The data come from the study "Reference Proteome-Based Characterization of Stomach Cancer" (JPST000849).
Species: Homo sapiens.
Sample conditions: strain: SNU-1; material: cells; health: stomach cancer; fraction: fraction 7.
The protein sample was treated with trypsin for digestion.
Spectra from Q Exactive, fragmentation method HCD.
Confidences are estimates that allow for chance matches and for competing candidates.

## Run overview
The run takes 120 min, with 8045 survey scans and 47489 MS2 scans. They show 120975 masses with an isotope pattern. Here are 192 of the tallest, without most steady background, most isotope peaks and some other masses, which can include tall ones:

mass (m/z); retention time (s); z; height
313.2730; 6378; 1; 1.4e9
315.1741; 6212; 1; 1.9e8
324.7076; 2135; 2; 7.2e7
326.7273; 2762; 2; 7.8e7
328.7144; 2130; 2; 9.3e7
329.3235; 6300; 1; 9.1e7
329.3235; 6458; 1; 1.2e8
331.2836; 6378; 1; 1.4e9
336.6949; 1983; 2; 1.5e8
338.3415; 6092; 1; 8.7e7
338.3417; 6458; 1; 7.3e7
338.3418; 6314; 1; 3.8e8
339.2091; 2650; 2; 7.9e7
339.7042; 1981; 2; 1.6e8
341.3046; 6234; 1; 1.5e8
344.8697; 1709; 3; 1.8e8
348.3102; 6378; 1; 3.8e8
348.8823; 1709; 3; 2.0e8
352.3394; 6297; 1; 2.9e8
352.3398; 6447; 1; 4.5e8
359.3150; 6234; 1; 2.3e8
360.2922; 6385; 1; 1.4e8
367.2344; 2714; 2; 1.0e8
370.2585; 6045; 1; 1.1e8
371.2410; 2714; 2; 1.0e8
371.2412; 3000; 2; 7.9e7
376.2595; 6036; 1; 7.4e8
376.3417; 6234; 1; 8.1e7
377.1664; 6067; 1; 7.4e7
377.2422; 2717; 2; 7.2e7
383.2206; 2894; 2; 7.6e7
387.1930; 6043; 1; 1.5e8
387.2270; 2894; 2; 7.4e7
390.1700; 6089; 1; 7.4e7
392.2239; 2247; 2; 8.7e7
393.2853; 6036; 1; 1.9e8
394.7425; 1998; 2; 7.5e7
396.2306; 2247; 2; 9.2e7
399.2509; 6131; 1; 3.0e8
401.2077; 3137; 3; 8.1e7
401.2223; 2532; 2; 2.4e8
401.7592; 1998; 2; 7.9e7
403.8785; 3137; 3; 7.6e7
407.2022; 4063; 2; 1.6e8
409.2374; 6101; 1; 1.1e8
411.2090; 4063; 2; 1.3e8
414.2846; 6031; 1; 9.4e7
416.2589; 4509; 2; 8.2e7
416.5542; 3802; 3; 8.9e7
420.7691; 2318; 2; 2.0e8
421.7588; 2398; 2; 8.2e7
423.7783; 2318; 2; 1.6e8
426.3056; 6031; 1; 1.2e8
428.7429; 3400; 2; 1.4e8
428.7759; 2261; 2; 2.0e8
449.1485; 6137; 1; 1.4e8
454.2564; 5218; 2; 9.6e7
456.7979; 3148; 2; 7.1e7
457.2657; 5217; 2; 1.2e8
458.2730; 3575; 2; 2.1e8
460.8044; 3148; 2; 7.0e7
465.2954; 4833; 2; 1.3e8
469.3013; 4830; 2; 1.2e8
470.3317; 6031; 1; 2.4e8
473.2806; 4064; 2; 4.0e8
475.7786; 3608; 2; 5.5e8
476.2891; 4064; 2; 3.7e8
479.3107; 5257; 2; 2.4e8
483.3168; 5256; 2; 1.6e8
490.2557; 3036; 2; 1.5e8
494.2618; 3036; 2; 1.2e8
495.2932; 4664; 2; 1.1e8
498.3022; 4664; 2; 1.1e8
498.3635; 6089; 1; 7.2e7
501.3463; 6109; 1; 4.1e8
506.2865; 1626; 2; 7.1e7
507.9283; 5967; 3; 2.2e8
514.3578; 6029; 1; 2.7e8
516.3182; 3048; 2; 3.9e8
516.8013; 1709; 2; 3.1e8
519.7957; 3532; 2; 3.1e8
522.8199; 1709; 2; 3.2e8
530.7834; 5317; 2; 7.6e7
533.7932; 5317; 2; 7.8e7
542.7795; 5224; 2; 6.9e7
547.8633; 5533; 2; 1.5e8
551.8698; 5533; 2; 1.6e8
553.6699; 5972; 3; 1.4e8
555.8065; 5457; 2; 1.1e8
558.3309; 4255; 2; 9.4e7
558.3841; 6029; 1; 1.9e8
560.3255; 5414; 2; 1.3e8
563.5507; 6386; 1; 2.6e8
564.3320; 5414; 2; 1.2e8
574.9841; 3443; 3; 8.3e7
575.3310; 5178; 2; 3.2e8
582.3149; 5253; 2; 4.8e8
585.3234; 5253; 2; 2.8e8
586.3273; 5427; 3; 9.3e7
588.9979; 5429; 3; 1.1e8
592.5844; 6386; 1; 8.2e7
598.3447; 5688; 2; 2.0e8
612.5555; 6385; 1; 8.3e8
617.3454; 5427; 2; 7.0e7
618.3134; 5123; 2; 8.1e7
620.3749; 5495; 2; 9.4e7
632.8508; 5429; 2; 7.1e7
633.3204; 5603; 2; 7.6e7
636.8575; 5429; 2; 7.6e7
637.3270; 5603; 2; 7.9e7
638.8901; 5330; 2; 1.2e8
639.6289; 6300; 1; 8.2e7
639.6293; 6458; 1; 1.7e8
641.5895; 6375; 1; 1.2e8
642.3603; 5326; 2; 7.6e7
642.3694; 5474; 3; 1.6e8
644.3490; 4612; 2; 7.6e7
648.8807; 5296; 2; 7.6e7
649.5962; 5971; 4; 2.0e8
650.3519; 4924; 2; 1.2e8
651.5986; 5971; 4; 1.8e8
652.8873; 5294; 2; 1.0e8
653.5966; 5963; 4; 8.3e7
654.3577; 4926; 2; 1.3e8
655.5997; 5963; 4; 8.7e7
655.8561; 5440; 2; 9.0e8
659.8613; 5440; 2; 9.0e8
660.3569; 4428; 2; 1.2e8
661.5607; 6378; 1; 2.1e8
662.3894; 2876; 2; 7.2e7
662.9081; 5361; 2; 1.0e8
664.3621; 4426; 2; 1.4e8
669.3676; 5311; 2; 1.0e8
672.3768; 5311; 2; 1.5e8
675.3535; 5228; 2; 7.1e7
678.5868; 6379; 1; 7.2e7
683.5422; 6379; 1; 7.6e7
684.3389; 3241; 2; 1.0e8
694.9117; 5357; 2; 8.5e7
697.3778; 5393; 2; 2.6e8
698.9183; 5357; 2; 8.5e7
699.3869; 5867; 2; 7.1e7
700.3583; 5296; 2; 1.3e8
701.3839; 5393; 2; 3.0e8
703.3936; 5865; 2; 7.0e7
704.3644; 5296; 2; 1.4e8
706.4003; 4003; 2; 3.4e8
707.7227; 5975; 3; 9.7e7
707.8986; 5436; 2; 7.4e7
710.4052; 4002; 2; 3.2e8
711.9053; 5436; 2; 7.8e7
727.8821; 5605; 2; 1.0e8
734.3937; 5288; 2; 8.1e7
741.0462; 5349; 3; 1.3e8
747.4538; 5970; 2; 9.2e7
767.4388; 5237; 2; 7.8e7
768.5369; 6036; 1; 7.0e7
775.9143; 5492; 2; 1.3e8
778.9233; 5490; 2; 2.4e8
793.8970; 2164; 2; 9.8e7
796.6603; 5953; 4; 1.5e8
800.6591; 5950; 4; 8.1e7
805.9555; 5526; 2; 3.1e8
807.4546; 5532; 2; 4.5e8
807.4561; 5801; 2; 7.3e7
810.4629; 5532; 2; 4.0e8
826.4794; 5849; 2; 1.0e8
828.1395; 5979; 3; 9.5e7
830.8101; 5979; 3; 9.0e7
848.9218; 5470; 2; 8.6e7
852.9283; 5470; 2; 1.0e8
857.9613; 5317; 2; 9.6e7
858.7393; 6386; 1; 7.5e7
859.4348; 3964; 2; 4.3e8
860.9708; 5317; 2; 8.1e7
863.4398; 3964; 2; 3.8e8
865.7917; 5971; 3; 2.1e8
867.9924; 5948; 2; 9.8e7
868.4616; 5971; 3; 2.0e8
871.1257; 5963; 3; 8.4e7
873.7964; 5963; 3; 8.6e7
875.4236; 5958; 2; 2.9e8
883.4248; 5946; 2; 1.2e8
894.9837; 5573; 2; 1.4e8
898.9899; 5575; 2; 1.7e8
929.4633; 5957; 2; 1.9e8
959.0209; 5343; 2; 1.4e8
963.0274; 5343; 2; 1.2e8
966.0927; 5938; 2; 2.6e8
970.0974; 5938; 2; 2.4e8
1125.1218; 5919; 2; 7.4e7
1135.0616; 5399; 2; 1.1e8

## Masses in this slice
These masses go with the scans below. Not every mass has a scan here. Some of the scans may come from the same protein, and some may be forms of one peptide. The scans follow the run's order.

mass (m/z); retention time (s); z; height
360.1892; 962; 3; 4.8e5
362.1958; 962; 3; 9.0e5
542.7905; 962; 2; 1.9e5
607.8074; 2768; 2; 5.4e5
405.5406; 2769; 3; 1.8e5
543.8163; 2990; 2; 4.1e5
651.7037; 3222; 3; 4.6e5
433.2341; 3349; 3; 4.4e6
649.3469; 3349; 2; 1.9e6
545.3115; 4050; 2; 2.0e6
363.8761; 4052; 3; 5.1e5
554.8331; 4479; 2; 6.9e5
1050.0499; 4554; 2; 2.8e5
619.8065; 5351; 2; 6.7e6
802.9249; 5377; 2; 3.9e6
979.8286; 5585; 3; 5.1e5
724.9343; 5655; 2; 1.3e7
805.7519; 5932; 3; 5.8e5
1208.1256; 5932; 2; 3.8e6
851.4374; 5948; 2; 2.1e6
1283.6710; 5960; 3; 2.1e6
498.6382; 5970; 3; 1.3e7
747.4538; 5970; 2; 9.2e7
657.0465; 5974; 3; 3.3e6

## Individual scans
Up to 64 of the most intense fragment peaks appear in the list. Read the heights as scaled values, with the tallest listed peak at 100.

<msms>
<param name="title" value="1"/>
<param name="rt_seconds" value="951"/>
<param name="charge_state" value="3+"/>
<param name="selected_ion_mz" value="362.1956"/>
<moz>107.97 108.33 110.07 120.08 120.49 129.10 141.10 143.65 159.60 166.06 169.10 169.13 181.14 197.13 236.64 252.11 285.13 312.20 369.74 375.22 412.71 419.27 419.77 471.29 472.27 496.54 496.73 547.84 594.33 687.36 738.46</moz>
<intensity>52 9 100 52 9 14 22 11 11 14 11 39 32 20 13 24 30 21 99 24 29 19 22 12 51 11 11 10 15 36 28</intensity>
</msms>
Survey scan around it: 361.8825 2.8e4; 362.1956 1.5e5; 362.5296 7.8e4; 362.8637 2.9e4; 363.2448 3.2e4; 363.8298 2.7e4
Potential peptides:
* LFHNTPGHR(+6), 0.99
Protein: Transducin beta-like protein 2 (TBL2, Q9Y4P3)
Fragment matches: 110.07 immonium H, 120.08 immonium F, 472.27 y4, 687.36 y6, 181.14 y1, 285.13 int(FH), 412.71 y7 2+, 375.22 y3, 252.11 int(HN), 236.64 y4 2+, 159.60 y2 2+

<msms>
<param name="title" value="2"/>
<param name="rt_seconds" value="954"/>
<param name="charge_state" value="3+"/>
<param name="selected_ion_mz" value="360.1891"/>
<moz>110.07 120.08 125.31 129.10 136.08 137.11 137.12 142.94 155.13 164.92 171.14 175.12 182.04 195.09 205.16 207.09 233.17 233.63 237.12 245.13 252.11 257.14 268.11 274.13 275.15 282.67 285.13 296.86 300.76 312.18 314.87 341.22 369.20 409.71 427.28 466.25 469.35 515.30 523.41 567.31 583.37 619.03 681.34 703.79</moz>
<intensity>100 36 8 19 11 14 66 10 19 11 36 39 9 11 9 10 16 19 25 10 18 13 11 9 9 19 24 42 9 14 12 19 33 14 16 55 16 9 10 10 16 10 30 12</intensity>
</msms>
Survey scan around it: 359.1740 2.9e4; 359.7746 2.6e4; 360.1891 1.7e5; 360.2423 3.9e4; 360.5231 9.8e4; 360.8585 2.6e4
Against scan 1, the neutral mass is about 6.02 Da lighter. Moved by the same mass, divided by the ion's charge: that scan's y1 to 175.12, y3 to 369.20, y4 to 466.25, y4 2+ to 233.63, y6 to 681.34.
Potential peptides:
* LFHNTPGHR, 0.99
Protein: Transducin beta-like protein 2 (TBL2, Q9Y4P3)
Fragment matches: 110.07 immonium H, 466.25 y4, 175.12 y1, 120.08 immonium F, 369.20 y3, 681.34 y6, 285.13 int(FH), 233.63 y4 2+, 252.11 int(HN), 233.17 a2, 312.18 y2, 409.71 y7 2+, 257.14 int(FH-CO), 195.09 int(GH), 567.31 y5, 275.15 y5-H2O 2+

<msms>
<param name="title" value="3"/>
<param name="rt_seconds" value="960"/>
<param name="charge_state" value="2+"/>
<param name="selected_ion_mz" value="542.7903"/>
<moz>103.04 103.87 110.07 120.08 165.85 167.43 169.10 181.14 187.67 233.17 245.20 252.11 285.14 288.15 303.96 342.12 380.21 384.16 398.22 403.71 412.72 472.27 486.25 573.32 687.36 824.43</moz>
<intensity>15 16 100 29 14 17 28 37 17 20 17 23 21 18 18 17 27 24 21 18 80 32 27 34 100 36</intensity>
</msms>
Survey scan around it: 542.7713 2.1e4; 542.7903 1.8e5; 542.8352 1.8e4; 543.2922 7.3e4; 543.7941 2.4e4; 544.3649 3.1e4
Same neutral mass as scan 1, in a different charge state and at about the same time. The peaks in common include that scan's y1, y4, y6 and y7 2+.
Potential peptides:
* LFHNTPGHR(+6), 0.99
Protein: Transducin beta-like protein 2 (TBL2, Q9Y4P3)
Fragment matches: 110.07 immonium H, 687.36 y6, 412.72 y7 2+, 181.14 y1, 824.43 y7, 573.32 y5, 472.27 y4, 120.08 immonium F, 380.21 b3-H2O, 486.25 y8 2+, 252.11 int(HN), 398.22 b3, 285.14 int(FH), 233.17 a2, 403.71 y7-H2O 2+

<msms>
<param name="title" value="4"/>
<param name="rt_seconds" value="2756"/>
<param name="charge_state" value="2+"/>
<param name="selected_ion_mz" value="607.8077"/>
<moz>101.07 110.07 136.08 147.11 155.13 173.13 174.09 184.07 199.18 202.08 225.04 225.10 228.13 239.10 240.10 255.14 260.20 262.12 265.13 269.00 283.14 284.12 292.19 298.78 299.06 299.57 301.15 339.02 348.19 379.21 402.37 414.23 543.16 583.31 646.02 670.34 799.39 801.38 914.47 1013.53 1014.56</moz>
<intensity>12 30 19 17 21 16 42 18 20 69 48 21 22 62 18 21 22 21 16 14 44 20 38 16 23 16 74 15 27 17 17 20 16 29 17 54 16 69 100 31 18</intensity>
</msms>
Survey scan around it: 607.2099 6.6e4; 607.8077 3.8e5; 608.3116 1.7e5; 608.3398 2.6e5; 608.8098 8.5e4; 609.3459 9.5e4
Potential peptides:
* NSVLMSGFSHK(+8), 0.99
Protein: AMP deaminase 2 (AMPD2, Q01433)
Fragment matches: 914.47 y8, 301.15 b3, 801.38 y7, 202.08 b2, 670.34 y6, 283.14 b3-H2O, 174.09 a2, 292.19 y2, 1013.53 y9, 110.07 immonium H, 583.31 y5, 225.10 int(SH), 155.13 y1, 284.12 b3-NH3, 414.23 b4, 184.07 b2-H2O, 379.21 y3

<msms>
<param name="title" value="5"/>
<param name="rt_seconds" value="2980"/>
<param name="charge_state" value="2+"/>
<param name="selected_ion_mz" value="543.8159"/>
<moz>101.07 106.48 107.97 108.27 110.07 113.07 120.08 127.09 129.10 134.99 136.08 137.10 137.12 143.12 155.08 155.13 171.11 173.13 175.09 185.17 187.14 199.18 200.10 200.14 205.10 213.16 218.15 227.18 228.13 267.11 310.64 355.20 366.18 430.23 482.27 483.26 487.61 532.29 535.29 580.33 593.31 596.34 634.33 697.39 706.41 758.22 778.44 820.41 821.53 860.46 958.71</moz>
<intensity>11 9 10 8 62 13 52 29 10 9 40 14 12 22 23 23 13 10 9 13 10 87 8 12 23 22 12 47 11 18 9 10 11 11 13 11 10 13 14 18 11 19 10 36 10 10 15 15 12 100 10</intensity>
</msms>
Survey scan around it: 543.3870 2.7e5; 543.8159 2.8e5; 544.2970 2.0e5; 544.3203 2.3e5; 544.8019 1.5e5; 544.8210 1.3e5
Potential peptides:
* LIYTLQSSR(+6), 0.99
Protein: Protocadherin Fat 1 (FAT1, Q14517)
Fragment matches: 860.46 y7, 199.18 a2, 227.18 b2, 136.08 immonium Y, 697.39 y6, 596.34 y5, 535.29 precursor-NH3 2+, 101.07 immonium Q, 430.23 int(TLQS), 483.26 y4, 355.20 y3

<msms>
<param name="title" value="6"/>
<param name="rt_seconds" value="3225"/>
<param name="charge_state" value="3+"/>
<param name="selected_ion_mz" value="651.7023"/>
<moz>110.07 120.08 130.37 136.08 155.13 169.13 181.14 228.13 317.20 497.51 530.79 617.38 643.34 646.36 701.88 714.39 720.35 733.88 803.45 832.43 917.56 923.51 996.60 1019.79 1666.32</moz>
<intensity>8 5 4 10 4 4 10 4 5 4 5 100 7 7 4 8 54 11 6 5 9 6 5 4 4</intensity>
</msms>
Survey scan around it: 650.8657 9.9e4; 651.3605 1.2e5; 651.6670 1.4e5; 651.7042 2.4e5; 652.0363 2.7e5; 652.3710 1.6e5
Potential peptides: none found

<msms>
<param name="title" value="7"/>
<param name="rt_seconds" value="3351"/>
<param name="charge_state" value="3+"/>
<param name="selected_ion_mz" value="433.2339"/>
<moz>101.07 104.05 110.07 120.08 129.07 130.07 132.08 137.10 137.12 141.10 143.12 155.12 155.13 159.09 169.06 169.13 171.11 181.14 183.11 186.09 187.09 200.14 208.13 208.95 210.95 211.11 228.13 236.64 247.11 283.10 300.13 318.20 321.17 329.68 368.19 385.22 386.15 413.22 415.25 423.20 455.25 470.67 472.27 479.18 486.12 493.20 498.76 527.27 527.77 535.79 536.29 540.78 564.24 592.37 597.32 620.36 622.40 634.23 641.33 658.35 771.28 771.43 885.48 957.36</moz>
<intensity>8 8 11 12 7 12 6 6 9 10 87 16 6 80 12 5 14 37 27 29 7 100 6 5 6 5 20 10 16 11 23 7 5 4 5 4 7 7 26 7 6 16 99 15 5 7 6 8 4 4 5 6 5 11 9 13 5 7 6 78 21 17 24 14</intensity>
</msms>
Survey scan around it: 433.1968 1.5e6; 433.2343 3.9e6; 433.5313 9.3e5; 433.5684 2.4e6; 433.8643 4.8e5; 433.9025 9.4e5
Potential peptides:
* NLGQNLWGPHR(+6), 0.99
Protein: Protein RCC2 (RCC2, Q9P258)
Fragment matches: 200.14 a2, 472.27 y4, 143.12 int(LG-CO), 159.09 immonium W, 658.35 y5, 181.14 y1, 186.09 int(GQ), 415.25 y3, 885.48 y7, 300.13 int(GQN), 228.13 b2, 771.43 y6, 171.11 int(LG), 110.07 immonium H, 236.64 y4 2+, 101.07 immonium Q, 413.22 b4, 318.20 y2, 208.13 y3 2+, 455.25 y4-NH3, 498.76 y8-NH3 2+, 641.33 y5-NH3, 321.17 y5-NH3 2+, 211.11 b2-NH3, 536.29 y9 2+ isotope, 329.68 y5 2+, 385.22 a4, 535.79 y9 2+

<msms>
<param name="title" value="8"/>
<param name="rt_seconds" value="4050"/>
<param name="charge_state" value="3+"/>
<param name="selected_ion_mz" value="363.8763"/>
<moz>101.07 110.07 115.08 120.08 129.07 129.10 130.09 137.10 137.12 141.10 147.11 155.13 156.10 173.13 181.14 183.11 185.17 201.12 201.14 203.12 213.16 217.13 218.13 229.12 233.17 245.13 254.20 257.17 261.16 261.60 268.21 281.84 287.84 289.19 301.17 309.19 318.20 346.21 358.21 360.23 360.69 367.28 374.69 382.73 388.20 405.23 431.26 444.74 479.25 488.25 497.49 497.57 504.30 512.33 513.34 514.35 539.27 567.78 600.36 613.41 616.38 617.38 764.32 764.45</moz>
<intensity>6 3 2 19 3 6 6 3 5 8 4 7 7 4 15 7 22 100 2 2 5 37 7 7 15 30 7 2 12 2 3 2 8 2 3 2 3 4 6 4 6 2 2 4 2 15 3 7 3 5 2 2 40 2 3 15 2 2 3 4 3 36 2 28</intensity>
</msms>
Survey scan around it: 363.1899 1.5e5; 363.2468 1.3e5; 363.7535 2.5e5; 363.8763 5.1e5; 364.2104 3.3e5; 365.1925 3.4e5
Potential peptides:
* DLPFIVSHR(+6), 0.99
Protein: Tripeptidyl-peptidase 2 (TPP2, P29144)
Fragment matches: 201.12 a2, 504.30 y4, 217.13 int(PF-CO), 617.38 y5, 245.13 int(PF), 764.45 y6, 185.17 int(IV-CO), 120.08 immonium F, 405.23 y3, 233.17 int(FI-CO), 181.14 y1, 261.16 int(FI), 287.84 y7 3+, 229.12 b2, 358.21 int(LPF), 213.16 int(IV), 360.23 int(FIV), 382.73 y6 2+, 431.26 y7 2+, 318.20 y2, 600.36 y5-NH3, 301.17 y2-NH3, 110.07 immonium H, 388.20 y3-NH3, 203.12 y3 2+, 309.19 y5 2+

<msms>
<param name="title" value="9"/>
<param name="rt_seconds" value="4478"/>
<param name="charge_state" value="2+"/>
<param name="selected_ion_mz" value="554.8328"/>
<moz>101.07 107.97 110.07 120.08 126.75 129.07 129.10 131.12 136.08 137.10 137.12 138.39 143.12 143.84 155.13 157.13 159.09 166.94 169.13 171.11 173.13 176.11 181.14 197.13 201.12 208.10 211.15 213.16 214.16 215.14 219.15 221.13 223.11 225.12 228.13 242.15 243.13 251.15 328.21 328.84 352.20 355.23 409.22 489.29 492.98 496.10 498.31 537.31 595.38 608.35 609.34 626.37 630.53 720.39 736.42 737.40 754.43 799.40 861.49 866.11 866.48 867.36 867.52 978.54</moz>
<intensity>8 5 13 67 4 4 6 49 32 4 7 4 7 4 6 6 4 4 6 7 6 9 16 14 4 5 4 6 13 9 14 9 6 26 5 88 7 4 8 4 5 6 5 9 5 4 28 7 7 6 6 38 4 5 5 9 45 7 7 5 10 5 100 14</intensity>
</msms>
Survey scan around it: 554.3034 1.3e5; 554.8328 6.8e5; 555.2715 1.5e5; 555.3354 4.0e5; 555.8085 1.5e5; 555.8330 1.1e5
Potential peptides:
* LQLQQGLFR(+6), 0.99
Protein: Gigaxonin (GAN, Q9H2C0)
Fragment matches: 867.52 y7, 242.15 b2, 120.08 immonium F, 754.43 y6, 626.37 y5, 498.31 y4, 225.12 b2-NH3, 181.14 y1, 978.54 y8-NH3, 214.16 a2, 737.40 y6-NH3, 328.21 y2, 101.07 immonium Q, 143.12 int(GL-CO), 171.11 int(GL), 609.34 y5-NH3, 355.23 b3

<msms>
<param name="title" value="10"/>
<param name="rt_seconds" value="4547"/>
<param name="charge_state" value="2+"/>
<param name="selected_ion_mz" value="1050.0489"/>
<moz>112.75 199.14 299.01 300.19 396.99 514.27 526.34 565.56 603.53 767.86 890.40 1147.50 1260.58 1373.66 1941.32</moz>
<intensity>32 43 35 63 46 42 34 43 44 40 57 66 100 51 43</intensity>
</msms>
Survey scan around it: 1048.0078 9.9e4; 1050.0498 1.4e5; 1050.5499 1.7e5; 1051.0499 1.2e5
Potential peptides:
* VVTLQGQIIEQSGTMTGGGSK(+8), 0.90
Protein: Structural maintenance of chromosomes protein 4 (SMC4, Q9NTJ3)
Fragment matches: 1260.58 y13, 1147.50 y12, 300.19 b3, 890.40 y10, 1373.66 y14, 199.14 b2, 514.27 y6

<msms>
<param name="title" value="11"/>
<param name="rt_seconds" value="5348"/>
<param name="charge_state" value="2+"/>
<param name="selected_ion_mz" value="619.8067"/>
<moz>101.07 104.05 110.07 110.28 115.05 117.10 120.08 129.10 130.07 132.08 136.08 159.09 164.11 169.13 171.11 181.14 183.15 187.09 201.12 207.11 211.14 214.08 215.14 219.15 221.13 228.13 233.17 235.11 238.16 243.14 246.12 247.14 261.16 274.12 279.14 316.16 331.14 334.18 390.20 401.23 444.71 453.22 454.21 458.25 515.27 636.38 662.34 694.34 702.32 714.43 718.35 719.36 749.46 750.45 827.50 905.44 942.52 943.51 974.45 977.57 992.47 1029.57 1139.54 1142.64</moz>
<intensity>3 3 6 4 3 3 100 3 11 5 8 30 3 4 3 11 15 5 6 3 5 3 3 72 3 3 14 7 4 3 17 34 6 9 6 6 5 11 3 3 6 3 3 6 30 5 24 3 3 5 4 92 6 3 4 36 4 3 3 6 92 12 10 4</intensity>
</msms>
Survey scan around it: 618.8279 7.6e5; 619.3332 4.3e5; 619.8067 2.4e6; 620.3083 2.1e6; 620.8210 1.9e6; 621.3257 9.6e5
Potential peptides:
* VFSWGFGGYGR(+6), 0.99
Protein: Protein RCC2 (RCC2, Q9P258)
Fragment matches: 120.08 immonium F, 719.36 y7, 992.47 y9, 219.15 a2, 905.44 y8, 247.14 b2, 515.27 y5, 159.09 immonium W, 662.34 y6, 246.12 int(SW-CO), 181.14 y1, 334.18 b3, 1139.54 y10, 274.12 int(SW), 136.08 immonium Y, 235.11 int(FS), 316.16 b3-H2O, 444.71 y8-NH3 2+, 458.25 y4, 331.14 int(SWG), 238.16 y2, 115.05 int(GG), 221.13 y2-NH3, 702.32 y7-NH3, 401.23 y3, 207.11 int(FS-CO), 453.22 y8 2+, 164.11 y1-NH3

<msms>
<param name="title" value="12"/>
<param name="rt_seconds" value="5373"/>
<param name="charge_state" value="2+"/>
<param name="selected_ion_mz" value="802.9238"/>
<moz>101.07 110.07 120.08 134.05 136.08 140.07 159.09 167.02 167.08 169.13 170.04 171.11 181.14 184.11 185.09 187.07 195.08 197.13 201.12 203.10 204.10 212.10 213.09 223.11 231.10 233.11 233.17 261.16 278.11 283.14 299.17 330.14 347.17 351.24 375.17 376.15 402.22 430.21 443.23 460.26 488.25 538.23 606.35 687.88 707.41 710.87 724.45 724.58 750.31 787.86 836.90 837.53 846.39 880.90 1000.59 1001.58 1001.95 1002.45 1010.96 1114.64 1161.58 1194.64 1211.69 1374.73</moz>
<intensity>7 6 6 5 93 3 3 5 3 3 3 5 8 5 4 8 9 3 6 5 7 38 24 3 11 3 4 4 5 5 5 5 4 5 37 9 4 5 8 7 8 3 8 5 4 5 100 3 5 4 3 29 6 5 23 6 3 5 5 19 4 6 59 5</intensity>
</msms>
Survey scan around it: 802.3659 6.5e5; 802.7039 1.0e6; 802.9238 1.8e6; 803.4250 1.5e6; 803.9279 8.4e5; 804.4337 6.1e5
Potential peptides:
* ETYPNYLPLYVAR(+6), 0.99
Protein: Tripeptidyl-peptidase 2 (TPP2, P29144)
Fragment matches: 724.45 y6, 136.08 immonium Y, 1211.69 y10, 212.10 int(PN), 375.17 int(YPN), 837.53 y7, 213.09 b2-H2O, 1000.59 y8, 1114.64 y9, 231.10 b2, 376.15 b3-H2O, 606.35 y10 2+, 488.25 int(PNYL), 181.14 y1, 750.31 b6-H2O, 184.11 int(PN-CO), 278.11 int(NY), 351.24 y3, 687.88 y11 2+, 203.10 a2, 171.11 int(VA), 707.41 y6-NH3, 538.23 int(YPNY)

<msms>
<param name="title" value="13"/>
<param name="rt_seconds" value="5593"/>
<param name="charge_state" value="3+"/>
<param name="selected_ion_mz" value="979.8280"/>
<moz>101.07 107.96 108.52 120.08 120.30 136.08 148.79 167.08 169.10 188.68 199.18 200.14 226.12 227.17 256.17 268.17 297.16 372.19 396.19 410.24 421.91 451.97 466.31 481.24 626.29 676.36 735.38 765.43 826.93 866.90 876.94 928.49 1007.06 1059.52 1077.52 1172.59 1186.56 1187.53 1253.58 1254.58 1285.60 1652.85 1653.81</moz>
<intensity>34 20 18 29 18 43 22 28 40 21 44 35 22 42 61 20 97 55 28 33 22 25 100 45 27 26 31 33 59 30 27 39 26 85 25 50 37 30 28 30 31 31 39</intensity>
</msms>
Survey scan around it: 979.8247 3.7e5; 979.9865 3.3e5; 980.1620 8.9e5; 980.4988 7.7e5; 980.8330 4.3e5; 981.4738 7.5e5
Potential peptides:
* MGQLGLGNQTDAVPSPAQIMYNGQPITK(+8), 0.90
Protein: Protein RCC2 (RCC2, Q9P258)
Fragment matches: 466.31 y4, 297.16 int(PAQ), 1059.52 y9, 256.17 y2, 826.93 y15 2+, 136.08 immonium Y, 928.49 y8, 1186.56 b12, 101.07 immonium Q, 410.24 int(PAQI), 765.43 y7, 1285.60 b13, 1652.85 y15

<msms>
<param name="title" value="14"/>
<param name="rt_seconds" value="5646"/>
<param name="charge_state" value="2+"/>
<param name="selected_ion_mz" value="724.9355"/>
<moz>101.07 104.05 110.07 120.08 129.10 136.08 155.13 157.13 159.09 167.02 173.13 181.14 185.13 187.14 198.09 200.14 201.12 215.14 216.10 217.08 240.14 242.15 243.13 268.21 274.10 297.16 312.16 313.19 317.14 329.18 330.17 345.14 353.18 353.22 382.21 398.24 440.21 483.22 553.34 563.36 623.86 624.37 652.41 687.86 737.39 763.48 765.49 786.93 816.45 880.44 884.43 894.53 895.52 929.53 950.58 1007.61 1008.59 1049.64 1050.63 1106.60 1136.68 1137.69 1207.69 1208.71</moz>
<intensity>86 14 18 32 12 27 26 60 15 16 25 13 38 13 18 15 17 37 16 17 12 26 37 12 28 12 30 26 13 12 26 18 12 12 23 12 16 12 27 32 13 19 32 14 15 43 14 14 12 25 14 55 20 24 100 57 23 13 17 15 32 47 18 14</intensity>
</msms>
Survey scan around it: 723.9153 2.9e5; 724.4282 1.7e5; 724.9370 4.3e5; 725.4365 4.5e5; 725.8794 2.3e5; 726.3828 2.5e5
Potential peptides:
* ALQSVGQIVGEVLK(+8), 0.99
Protein: 26S proteasome regulatory subunit 10B (PSMC6, P62333)
Fragment matches: 950.58 y9, 101.07 immonium Q, 157.13 a2, 185.13 b2, 652.41 y6, 1136.68 y11, 553.34 y5, 155.13 y1, 313.19 b3, 382.21 b4-H2O, 624.37 y12-NH3 2+, 765.49 y7, 1049.64 y10, 623.86 y12-H2O 2+, 329.18 int(LQS), 398.24 int(VGQI), 268.21 y2

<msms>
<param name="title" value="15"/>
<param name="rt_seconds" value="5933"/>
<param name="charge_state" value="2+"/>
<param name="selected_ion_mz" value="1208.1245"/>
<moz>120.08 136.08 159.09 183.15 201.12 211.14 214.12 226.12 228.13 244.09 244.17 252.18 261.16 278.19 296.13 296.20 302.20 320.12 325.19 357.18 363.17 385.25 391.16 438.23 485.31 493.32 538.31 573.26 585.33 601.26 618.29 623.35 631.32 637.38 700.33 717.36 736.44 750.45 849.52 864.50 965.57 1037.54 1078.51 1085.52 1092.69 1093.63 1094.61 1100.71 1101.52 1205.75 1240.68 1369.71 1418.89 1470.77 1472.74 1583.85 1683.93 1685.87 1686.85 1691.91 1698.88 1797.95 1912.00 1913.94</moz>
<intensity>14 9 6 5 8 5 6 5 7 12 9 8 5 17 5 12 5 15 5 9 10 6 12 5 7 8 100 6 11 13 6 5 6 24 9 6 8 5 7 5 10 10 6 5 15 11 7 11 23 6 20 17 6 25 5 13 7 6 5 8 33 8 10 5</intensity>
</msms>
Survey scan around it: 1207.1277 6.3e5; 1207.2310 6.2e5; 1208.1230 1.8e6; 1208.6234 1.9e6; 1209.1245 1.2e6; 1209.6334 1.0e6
Potential peptides:
* FDGALNVDLTEFQTNLVPYPR(+6), 0.99
Protein: Tubulin alpha-1B chain (TUBA1B, P68363) (or a close relative)
Fragment matches: 538.31 y4, 1698.88 y14, 1470.77 y12, 637.38 y5, 1240.68 y10, 278.19 y2, 320.12 b3, 120.08 immonium F, 1583.85 y13, 601.26 b6-NH3, 244.09 int(DGA), 391.16 b4, 363.17 a4, 1912.00 y16, 700.33 b7-NH3, 357.18 int(DGAL), 136.08 immonium Y, 1797.95 y15, 228.13 int(LN), 717.36 b7, 214.12 int(NV), 618.29 b6, 261.16 y2-NH3, 864.50 y7

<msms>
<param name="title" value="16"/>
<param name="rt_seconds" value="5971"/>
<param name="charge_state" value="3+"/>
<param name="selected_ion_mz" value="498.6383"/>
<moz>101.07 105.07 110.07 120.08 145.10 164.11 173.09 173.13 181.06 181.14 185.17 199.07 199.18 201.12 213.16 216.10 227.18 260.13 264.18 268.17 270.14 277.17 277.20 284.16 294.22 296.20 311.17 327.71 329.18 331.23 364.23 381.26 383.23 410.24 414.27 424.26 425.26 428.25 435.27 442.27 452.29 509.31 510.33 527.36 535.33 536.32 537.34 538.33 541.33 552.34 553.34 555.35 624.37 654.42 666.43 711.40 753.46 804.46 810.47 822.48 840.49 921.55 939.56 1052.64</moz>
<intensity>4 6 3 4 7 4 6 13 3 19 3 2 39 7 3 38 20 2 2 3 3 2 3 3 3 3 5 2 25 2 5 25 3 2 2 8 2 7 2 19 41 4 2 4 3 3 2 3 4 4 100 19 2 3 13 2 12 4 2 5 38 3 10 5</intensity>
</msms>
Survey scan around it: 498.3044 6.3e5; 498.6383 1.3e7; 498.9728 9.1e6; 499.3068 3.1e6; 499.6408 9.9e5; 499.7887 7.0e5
Potential peptides:
* LISQIVSSITASLR(+6), 0.99
Protein: Tubulin alpha-1B chain (TUBA1B, P68363) (or a close relative)
Fragment matches: 553.34 y5, 452.29 y4, 199.18 a2, 216.10 int(SQ), 840.49 y8, 329.18 int(ISQ), 381.26 y3, 227.18 b2, 555.35 b5, 442.27 b4, 181.14 y1, 173.13 int(IS-CO), 666.43 y6, 753.46 y7, 939.56 y9, 424.26 b4-H2O, 145.10 int(TA-CO), 201.12 int(IS), 428.25 int(SQIV), 173.09 int(TA), 364.23 y3-NH3, 822.48 y8-H2O, 311.17 int(ISQ-H2O), 1052.64 y10, 101.07 immonium Q, 164.11 y1-NH3, 527.36 a5, 294.22 y2, 654.42 b6, 185.17 int(IV-CO), 213.16 int(IV), 535.33 y5-H2O, 277.20 y2-NH3, 921.55 y9-H2O, 538.33 b5-NH3, 536.32 y5-NH3, 296.20 b3-H2O, 268.17 y5-H2O 2+, 414.27 a4, 537.34 b5-H2O, 435.27 y4-NH3, 277.17 y5 2+, 260.13 int(TAS), 810.47 b8-H2O

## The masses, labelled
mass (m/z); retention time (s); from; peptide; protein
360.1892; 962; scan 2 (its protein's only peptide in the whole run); LFHNTPGHR; TBL2 (rests on one peptide)
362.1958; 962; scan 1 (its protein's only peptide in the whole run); LFHNTPGHR(+6); TBL2 (rests on one peptide)
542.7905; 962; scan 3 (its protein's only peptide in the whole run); LFHNTPGHR(+6); TBL2 (rests on one peptide)
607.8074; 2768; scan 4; NSVLMSGFSHK(+8); AMPD2
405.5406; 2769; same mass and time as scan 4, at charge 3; NSVLMSGFSHK(+8); AMPD2
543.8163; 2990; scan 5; LIYTLQSSR(+6); FAT1
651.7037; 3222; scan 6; unknown; -
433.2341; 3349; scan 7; NLGQNLWGPHR(+6); RCC2
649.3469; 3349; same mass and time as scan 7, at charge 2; NLGQNLWGPHR(+6); RCC2
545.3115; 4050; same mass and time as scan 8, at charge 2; DLPFIVSHR(+6); TPP2
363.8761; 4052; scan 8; DLPFIVSHR(+6); TPP2
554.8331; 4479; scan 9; LQLQQGLFR(+6); GAN
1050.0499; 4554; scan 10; VVTLQGQIIEQSGTMTGGGSK(+8); SMC4
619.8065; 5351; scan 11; VFSWGFGGYGR(+6); RCC2
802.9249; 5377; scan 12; ETYPNYLPLYVAR(+6); TPP2
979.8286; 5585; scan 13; MGQLGLGNQTDAVPSPAQIMYNGQPITK(+8); RCC2
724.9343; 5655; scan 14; ALQSVGQIVGEVLK(+8); PSMC6
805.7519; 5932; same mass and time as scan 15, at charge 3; FDGALNVDLTEFQTNLVPYPR(+6); TUBA1B (or a close relative)
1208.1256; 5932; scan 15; FDGALNVDLTEFQTNLVPYPR(+6); TUBA1B (or a close relative)
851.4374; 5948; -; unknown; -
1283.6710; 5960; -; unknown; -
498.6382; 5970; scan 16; LISQIVSSITASLR(+6); TUBA1B (or a close relative)
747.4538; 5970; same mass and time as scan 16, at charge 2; LISQIVSSITASLR(+6); TUBA1B (or a close relative)
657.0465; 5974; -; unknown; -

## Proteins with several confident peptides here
- Scans 7, 11 and 13: 3 peptides of Protein RCC2 (RCC2, Q9P258). These scans cover residues 131-141, 231-258 and 351-361 of its 522 residues.
- Scans 8 and 12: 2 peptides of Tripeptidyl-peptidase 2 (TPP2, P29144). These scans cover residues 905-913 and 1047-1059 of its 1249 residues.
- Scans 15 and 16: 2 peptides of Tubulin alpha-1B chain (TUBA1B, P68363). These scans cover residues 230-264 of its 451 residues. Each could also come from a close relative.